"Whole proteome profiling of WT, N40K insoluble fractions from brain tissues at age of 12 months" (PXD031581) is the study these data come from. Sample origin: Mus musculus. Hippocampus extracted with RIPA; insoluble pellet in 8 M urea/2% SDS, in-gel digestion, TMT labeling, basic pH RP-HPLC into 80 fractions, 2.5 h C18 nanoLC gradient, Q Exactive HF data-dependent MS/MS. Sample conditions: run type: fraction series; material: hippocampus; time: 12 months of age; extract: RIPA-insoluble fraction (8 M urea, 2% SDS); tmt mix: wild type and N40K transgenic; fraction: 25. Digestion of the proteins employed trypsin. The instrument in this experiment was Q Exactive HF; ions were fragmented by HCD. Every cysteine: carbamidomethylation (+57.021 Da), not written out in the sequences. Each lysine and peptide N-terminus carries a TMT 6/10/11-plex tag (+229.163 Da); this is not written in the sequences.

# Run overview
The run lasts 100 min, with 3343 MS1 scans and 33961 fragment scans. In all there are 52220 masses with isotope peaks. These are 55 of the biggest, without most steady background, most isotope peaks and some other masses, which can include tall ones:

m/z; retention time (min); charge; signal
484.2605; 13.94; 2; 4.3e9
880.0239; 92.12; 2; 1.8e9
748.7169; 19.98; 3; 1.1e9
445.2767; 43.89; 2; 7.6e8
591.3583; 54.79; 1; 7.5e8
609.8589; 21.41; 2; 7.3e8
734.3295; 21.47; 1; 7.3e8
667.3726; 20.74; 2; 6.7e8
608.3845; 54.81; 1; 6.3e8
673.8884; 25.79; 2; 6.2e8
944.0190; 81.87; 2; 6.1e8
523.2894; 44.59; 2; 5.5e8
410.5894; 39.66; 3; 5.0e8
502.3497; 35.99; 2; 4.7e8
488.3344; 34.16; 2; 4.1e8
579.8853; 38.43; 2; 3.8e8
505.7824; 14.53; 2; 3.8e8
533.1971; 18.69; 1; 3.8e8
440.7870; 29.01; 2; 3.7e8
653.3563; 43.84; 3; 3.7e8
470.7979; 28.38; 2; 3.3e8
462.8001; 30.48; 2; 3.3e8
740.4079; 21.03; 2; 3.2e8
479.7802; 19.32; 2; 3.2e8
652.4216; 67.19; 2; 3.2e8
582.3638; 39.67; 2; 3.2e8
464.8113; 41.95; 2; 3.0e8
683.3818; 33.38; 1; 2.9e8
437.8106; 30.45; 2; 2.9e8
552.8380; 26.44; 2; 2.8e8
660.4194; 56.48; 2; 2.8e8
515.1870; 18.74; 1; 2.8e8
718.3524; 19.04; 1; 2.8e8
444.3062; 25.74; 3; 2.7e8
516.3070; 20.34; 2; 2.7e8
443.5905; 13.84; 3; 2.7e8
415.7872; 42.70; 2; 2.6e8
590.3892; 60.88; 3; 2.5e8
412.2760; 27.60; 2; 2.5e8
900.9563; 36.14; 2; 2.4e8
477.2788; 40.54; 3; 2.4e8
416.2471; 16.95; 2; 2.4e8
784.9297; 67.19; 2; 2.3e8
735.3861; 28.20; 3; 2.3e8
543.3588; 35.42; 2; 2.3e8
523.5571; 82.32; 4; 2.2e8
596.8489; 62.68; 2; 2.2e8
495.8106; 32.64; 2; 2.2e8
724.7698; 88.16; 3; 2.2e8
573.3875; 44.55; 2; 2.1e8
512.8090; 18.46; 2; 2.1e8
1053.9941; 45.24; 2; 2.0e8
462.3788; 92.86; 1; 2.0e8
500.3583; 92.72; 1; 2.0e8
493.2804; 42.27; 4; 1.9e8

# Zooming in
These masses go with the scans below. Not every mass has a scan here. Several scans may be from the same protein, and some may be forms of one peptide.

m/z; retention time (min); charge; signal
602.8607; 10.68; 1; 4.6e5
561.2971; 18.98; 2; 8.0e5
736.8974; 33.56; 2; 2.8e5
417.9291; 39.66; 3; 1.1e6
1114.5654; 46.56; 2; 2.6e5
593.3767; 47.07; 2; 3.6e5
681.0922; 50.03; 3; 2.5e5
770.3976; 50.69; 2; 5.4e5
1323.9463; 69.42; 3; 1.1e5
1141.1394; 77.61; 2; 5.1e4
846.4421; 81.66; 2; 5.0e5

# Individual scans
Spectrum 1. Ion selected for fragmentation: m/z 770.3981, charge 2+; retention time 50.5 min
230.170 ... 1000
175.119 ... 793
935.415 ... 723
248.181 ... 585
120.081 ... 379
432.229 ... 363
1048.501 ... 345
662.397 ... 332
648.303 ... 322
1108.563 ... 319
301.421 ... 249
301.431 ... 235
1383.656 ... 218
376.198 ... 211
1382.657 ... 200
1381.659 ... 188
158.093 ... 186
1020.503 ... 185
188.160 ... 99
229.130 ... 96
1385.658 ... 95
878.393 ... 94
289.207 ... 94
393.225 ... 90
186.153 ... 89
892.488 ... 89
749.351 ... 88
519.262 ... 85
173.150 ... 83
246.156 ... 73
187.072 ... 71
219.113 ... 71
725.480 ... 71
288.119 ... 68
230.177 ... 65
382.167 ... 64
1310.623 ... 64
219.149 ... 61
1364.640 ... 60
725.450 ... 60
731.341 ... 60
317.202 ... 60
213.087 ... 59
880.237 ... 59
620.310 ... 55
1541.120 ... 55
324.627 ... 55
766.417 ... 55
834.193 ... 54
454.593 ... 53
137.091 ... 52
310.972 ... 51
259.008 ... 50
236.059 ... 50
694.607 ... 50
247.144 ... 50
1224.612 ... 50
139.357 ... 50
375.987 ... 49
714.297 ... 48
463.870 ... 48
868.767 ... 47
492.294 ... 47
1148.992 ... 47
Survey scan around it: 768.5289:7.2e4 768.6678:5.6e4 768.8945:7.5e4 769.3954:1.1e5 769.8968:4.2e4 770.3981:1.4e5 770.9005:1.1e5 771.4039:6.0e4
Putative IDs:
1. SDSETEGLVFAR (near certain, 99%)
Matched peaks: Imm-F = 120.081, y_1-NH3 = 158.093, y_1 = 175.119, EG internal = 187.072, FA internal = 219.113, VF-CO internal = 219.149, y_2-NH3 = 229.130, cleaved tag = 230.170, y_2 = 246.156, VF internal = 247.144, TEG internal = 288.119, a_1 = 289.207, b_1 = 317.202, y_3-NH3 = 376.198, y_3 = 393.225, b_2 = 432.229, y_4 = 492.294, b_3 = 519.262, a_4 = 620.310, b_4 = 648.303, y_6 = 662.397, b_5-H2O = 731.341, b_5 = 749.351, b_6 = 878.393, y_8 = 892.488, b_7 = 935.415, a_8 = 1020.503, b_8 = 1048.501, y_10 = 1108.563

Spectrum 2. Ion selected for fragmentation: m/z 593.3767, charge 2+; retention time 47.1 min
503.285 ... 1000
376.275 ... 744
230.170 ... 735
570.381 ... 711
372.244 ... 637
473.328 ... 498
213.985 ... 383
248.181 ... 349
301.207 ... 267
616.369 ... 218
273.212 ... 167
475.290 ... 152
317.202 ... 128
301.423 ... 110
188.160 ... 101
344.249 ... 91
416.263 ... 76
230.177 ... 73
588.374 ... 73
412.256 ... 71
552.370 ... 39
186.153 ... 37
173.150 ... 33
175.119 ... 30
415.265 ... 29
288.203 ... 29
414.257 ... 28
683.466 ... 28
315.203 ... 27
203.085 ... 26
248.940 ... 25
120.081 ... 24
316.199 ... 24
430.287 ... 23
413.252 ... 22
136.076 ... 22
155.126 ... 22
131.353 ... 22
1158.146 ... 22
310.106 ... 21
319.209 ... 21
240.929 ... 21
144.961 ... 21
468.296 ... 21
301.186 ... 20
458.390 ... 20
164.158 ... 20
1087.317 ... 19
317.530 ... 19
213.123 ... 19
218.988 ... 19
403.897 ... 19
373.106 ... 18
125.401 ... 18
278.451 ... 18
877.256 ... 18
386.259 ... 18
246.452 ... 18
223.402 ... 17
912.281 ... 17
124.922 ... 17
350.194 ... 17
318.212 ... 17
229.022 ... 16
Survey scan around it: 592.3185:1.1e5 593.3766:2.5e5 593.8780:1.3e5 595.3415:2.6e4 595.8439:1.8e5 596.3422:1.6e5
Putative IDs:
1. AAMIPPK (near certain, 99%)
Matched peaks: AM internal = 203.085, cleaved tag = 230.170, a_1 = 273.212, b_1 = 301.207, a_2 = 344.249, b_2 = 372.244, y_1 = 376.275, y_2 = 473.328, a_3 = 475.290, b_3 = 503.285, y_3-H2O = 552.370, y_3 = 570.381, a_4 = 588.374, b_4 = 616.369, y_4 = 683.466

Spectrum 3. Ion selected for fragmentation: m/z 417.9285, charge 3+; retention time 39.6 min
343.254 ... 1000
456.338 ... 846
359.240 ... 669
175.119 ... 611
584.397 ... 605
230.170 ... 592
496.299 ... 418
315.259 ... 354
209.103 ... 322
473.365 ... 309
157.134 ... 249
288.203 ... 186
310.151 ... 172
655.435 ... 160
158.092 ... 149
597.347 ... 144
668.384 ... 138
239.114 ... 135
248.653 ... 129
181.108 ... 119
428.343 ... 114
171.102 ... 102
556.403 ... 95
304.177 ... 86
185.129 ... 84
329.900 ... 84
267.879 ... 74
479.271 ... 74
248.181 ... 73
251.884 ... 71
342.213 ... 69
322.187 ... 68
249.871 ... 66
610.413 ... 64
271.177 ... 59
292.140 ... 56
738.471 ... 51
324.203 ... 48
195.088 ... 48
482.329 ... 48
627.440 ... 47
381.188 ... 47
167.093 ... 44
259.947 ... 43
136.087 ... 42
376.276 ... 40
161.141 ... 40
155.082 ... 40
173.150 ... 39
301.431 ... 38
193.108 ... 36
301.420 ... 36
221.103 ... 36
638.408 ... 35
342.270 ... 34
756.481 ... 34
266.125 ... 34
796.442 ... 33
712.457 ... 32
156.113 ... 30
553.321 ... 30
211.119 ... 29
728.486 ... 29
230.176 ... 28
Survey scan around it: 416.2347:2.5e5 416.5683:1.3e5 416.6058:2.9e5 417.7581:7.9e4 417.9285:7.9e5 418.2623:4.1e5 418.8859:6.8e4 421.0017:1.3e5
Putative IDs:
1. LLQATHAIR (near certain, 99%)
Matched peaks: AI-CO internal = 157.134, y_1-NH3 = 158.092, y_1 = 175.119, HA-CO internal = 181.108, AI internal = 185.129, HA internal = 209.103, TH-CO internal = 211.119, TH-H2O internal = 221.103, cleaved tag = 230.170, TH internal = 239.114, y_4 2+ = 248.653, y_2-NH3 = 271.177, y_2 = 288.203, ATH-H2O internal = 292.140, ATH internal = 310.151, a_1 = 315.259, HAI internal = 322.187, y_3-NH3 = 342.213, b_1 = 343.254, y_3 = 359.240, ATHA internal = 381.188, a_2 = 428.343, b_2 = 456.338, y_4-NH3 = 479.271, y_4 = 496.299, a_3 = 556.403, b_3 = 584.397, y_5 = 597.347, a_4 = 627.440, b_4-NH3 = 638.408, b_4 = 655.435, y_6 = 668.384, a_5 = 728.486, b_5-H2O = 738.471, b_5 = 756.481, y_7 = 796.442

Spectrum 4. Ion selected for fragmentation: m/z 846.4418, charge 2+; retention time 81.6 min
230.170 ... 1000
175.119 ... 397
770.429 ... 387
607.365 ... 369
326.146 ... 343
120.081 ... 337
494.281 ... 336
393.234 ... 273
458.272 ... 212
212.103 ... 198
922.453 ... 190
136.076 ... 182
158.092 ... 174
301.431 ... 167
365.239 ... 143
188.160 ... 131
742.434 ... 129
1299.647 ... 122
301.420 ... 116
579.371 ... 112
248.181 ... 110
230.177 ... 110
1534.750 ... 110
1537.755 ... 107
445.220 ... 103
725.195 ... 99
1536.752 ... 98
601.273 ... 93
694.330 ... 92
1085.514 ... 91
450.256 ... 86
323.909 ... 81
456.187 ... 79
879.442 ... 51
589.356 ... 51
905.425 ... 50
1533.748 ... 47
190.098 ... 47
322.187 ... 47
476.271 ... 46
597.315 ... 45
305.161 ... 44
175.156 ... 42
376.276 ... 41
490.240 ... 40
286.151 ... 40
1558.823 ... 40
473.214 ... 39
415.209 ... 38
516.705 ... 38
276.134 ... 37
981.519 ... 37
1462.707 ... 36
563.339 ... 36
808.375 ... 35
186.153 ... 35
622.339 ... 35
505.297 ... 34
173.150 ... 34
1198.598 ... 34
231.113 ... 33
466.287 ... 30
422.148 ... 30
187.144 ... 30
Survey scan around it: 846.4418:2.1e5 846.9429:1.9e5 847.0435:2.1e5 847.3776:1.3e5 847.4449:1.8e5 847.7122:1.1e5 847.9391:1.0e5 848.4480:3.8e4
Putative IDs:
1. YTLYPNNFQFR (near certain, 99%)
Matched peaks: Imm-F = 120.081, Imm-Y = 136.076, y_1-NH3 = 158.092, y_1 = 175.119, PN internal = 212.103, cleaved tag = 230.170, FQ internal = 276.134, y_2-NH3 = 305.161, y_2 = 322.187, PNN internal = 326.146, a_1 = 365.239, b_1 = 393.234, a_2 = 466.287, PNNF internal = 473.214, b_2-H2O = 476.271, b_2 = 494.281, a_3 = 579.371, b_3-H2O = 589.356, y_4 = 597.315, PNNFQ internal = 601.273, b_3 = 607.365, y_5-NH3 = 694.330, a_4 = 742.434, b_4 = 770.429, y_6-NH3 = 808.375, y_7-NH3 = 905.425, y_7 = 922.453, b_6 = 981.519, y_8 = 1085.514, y_9 = 1198.598, y_10 = 1299.647

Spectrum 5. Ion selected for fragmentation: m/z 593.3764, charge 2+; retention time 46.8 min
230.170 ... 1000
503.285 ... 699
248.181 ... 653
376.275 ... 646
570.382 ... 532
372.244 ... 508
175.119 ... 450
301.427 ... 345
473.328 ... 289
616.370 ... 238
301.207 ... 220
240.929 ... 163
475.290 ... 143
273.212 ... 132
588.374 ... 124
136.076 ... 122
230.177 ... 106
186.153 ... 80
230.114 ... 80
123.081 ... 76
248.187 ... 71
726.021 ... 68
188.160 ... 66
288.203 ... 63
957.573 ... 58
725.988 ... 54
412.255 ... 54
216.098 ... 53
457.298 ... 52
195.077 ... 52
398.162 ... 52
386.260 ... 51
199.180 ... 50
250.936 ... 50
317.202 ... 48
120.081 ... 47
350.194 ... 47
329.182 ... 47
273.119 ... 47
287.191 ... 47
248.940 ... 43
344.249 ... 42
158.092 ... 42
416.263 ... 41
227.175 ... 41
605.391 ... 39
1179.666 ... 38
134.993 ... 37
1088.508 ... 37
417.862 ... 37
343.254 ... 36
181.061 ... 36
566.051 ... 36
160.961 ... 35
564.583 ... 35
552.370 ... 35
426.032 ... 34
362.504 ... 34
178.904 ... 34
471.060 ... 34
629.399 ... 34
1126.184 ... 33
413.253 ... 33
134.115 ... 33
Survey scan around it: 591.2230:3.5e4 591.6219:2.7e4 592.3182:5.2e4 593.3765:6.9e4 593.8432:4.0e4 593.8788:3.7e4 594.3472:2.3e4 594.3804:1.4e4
Same precursor as scan 2 and at about the same time. Recurring here: that scan's b_1, b_2, b_3, b_4, y_1, y_2 and y_3.
Putative IDs:
1. AAMIPPK (very likely, 95%)
Matched peaks: cleaved tag = 230.170, a_1 = 273.212, b_1 = 301.207, a_2 = 344.249, b_2 = 372.244, y_1 = 376.275, y_2 = 473.328, a_3 = 475.290, b_3 = 503.285, y_3-H2O = 552.370, y_3 = 570.382, a_4 = 588.374, b_4 = 616.370

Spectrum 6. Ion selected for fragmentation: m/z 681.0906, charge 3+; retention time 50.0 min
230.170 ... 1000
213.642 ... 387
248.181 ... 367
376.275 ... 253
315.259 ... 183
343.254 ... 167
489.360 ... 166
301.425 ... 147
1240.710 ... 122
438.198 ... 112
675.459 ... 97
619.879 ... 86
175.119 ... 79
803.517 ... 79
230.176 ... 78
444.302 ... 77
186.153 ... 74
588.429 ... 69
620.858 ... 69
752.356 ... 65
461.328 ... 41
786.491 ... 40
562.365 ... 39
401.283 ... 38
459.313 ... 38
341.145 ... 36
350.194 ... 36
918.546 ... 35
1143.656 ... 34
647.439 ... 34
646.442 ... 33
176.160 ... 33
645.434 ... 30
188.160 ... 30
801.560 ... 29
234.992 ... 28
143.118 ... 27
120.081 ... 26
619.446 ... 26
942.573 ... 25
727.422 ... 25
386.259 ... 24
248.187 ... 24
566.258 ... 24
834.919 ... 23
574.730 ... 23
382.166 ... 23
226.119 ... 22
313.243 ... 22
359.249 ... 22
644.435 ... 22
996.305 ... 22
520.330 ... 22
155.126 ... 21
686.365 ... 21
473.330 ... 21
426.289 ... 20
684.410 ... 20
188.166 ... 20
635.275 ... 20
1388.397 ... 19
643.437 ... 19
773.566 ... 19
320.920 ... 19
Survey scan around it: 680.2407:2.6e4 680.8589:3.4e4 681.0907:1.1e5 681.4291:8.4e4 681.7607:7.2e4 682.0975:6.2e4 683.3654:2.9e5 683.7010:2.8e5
Putative IDs:
1. ITKPPQDQSVIK (near certain, 99%)
Matched peaks: cleaved tag = 230.170, a_1 = 315.259, PQD internal = 341.145, b_1 = 343.254, y_1-NH3 = 359.249, y_1 = 376.275, b_3 2+ = 401.283, b_2-H2O = 426.289, PPQD internal = 438.198, b_2 = 444.302, y_2 = 489.360, b_6 2+ = 562.365, PPQDQ internal = 566.258, y_3 = 588.429, b_7 2+ = 619.879, y_9 2+ = 620.858, y_4 = 675.459, b_9 2+ = 727.422, a_3 = 773.566, y_5-NH3 = 786.491, b_3 = 801.560, y_5 = 803.517, y_6 = 918.546, y_8 = 1143.656, y_9 = 1240.710

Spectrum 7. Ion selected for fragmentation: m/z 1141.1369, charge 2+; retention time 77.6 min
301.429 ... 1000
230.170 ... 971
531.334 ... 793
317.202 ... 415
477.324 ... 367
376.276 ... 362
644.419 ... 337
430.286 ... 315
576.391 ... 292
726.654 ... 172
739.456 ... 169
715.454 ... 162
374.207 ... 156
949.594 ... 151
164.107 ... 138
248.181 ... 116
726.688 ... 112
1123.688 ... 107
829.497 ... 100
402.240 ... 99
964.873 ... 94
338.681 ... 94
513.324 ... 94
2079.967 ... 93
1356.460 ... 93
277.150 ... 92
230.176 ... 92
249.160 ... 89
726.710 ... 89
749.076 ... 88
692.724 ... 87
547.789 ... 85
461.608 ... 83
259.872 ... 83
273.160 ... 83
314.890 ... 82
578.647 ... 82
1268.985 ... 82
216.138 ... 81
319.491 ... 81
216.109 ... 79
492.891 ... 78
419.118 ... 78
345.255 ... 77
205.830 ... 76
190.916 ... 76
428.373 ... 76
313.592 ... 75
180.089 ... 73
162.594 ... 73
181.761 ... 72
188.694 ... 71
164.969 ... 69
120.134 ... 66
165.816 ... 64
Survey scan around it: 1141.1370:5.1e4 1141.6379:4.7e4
Putative IDs:
1. SITIANQTNCPLYVTK (near certain, 99%)
Matched peaks: cleaved tag = 230.170, b_1 = 317.202, PLY internal = 374.207, y_1 = 376.276, b_2 = 430.286, y_2 = 477.324, b_3-H2O = 513.324, b_3 = 531.334, y_3 = 576.391, b_4 = 644.419, b_5 = 715.454, y_4 = 739.456, b_6 = 829.497, y_6 = 949.594

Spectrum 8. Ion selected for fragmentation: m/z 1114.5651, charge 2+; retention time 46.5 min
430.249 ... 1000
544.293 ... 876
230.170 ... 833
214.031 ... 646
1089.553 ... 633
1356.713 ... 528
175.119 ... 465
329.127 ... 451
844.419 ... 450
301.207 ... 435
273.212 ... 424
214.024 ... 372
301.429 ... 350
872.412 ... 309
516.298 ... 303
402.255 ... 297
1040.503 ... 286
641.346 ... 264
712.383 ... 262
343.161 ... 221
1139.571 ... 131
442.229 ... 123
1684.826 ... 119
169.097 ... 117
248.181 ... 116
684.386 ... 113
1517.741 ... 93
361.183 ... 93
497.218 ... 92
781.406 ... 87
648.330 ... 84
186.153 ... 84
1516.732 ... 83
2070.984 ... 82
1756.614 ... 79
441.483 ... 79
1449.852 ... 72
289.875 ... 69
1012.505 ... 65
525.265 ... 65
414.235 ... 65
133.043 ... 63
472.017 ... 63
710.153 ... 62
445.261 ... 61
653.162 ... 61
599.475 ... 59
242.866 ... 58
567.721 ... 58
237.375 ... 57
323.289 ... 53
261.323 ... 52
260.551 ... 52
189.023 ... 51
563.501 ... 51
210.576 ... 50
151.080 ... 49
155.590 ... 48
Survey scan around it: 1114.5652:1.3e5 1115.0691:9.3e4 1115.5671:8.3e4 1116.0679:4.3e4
Putative IDs:
1. AENPACPAVPSSAVTVSGER (near certain, 99%)
Matched peaks: Imm-C(cam) = 133.043, PA internal = 169.097, y_1 = 175.119, cleaved tag = 230.170, a_1 = 273.212, b_1 = 301.207, PAC internal = 329.127, PSSA internal = 343.161, y_3 = 361.183, a_2 = 402.255, b_2 = 430.249, PSSAV internal = 442.229, PACPA internal = 497.218, a_3 = 516.298, b_3 = 544.293, b_4 = 641.346, y_6 = 648.330, a_5 = 684.386, b_5 = 712.383, a_6 = 844.419, b_6 = 872.412, a_8 = 1012.505, b_8 = 1040.503, y_11 = 1089.553, b_9 = 1139.571, y_14 = 1356.713, y_15 = 1516.732, y_15 13C = 1517.741, y_17 = 1684.826

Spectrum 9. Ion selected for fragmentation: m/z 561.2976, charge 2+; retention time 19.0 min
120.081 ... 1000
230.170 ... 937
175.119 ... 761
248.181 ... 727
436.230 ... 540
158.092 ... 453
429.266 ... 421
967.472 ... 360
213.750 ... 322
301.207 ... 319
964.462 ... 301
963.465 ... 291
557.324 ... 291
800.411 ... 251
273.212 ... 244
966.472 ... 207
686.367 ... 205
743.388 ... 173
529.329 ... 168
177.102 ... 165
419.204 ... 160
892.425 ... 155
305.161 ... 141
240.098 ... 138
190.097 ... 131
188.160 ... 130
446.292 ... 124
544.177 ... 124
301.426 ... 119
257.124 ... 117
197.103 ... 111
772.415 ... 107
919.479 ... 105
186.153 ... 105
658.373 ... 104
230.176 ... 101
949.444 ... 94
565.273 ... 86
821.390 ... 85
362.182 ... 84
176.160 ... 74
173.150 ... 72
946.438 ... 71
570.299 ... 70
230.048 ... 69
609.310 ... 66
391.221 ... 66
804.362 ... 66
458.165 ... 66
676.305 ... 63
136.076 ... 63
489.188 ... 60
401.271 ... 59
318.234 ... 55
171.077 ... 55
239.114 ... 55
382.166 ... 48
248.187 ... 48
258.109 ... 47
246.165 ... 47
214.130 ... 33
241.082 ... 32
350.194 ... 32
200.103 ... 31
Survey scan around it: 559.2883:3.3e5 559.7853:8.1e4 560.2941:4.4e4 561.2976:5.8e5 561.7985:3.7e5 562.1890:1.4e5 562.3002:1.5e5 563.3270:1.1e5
Putative IDs:
1. AQQEGGFR (near certain, 99%)
Matched peaks: Imm-F = 120.081, y_1-NH3 = 158.092, y_1 = 175.119, cleaved tag = 230.170, QE-H2O internal = 240.098, QQ internal = 257.124, QE internal = 258.109, a_1 = 273.212, b_1 = 301.207, y_2-NH3 = 305.161, y_3-NH3 = 362.182, a_2 = 401.271, y_4-NH3 = 419.204, b_2 = 429.266, y_4 = 436.230, a_3 = 529.329, b_3 = 557.324, y_5 = 565.273, a_4 = 658.373, y_6-NH3 = 676.305, b_4 = 686.367, b_5 = 743.388, a_6 = 772.415, b_6 = 800.411, y_7-NH3 = 804.362, y_7 = 821.390

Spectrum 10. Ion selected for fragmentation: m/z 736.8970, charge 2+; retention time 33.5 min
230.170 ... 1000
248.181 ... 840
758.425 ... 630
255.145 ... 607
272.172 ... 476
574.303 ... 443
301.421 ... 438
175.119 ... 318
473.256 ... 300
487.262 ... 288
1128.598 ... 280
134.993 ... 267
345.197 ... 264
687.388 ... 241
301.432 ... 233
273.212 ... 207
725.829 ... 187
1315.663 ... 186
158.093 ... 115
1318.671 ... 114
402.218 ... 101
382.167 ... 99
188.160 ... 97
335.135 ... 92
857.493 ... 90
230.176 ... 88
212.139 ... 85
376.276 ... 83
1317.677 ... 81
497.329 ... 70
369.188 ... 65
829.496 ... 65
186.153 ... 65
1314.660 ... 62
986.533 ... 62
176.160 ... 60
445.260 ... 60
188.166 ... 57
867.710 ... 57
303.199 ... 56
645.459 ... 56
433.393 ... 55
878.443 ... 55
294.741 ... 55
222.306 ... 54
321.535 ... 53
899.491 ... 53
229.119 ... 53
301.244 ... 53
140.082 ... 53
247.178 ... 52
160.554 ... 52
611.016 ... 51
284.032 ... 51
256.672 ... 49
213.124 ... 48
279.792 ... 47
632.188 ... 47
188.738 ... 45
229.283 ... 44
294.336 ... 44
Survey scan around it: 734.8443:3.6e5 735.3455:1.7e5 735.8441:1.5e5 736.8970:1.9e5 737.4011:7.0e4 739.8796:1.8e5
Putative IDs:
1. DGATLAVETNPR (near certain, 99%)
Matched peaks: y_1-NH3 = 158.093, y_1 = 175.119, VE internal = 229.119, cleaved tag = 230.170, y_2-NH3 = 255.145, y_2 = 272.172, b_1 = 345.197, y_3-NH3 = 369.188, b_2 = 402.218, a_3 = 445.260, b_3 = 473.256, y_4 = 487.262, b_4 = 574.303, b_5 = 687.388, b_6 = 758.425, a_7 = 829.496, b_7 = 857.493, y_8 = 899.491, b_8 = 986.533, y_11 = 1128.598

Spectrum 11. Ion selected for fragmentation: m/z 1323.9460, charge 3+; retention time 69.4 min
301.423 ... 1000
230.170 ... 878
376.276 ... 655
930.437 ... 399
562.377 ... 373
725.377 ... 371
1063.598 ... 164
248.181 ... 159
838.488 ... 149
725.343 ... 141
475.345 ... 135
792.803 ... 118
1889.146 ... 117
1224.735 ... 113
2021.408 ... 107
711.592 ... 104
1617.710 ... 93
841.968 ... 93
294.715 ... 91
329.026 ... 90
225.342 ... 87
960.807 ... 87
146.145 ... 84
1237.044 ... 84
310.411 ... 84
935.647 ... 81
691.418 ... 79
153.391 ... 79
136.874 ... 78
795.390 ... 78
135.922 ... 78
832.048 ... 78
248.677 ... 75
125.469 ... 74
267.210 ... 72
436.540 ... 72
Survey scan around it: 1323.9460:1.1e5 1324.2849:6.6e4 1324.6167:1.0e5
Putative IDs:
1. GPSSQEDESGGLEDSPDRGACSTPEMPQFESVK via the M+1 peak (very likely, 90%)
Matched peaks: cleaved tag = 230.170, y_1 = 376.276, y_2 = 475.345, y_3 = 562.377, y_4 = 691.418, y_5 = 838.488, b_7 = 930.437, y_7 = 1063.598, b_14 = 1617.710

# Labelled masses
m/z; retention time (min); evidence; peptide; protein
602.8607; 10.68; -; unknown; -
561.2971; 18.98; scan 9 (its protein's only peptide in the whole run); AQQEGGFR; Dhx29 (rests on one peptide)
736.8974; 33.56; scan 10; DGATLAVETNPR; Sdk2
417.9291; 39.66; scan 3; LLQATHAIR; Dglucy
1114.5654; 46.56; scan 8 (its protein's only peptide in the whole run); AENPACPAVPSSAVTVSGER; Mpdz (rests on one peptide)
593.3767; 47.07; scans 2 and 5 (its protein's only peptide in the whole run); AAMIPPK; Peak1 (rests on one peptide)
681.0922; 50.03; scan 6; ITKPPQDQSVIK; Sdk2
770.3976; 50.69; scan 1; SDSETEGLVFAR; Epb41l1
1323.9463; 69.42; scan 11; GPSSQEDESGGLEDSPDRGACSTPEMPQFESVK via the M+1 peak; Epb41l1
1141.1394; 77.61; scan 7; SITIANQTNCPLYVTK; Dpysl2
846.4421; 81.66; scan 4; YTLYPNNFQFR; Hexa

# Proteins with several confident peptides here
- Scans 1 and 11: 2 peptides of Erythrocyte membrane protein band 4.1 like 1 (Epb41l1, E9PV14). These scans cover residues 1325-1336 and 1340-1372 of its 1556 residues.
- Scans 6 and 10: 2 peptides of Protein sidekick-2 (Sdk2, Q6V4S5). These scans cover residues 502-513 and 538-549 of its 2176 residues.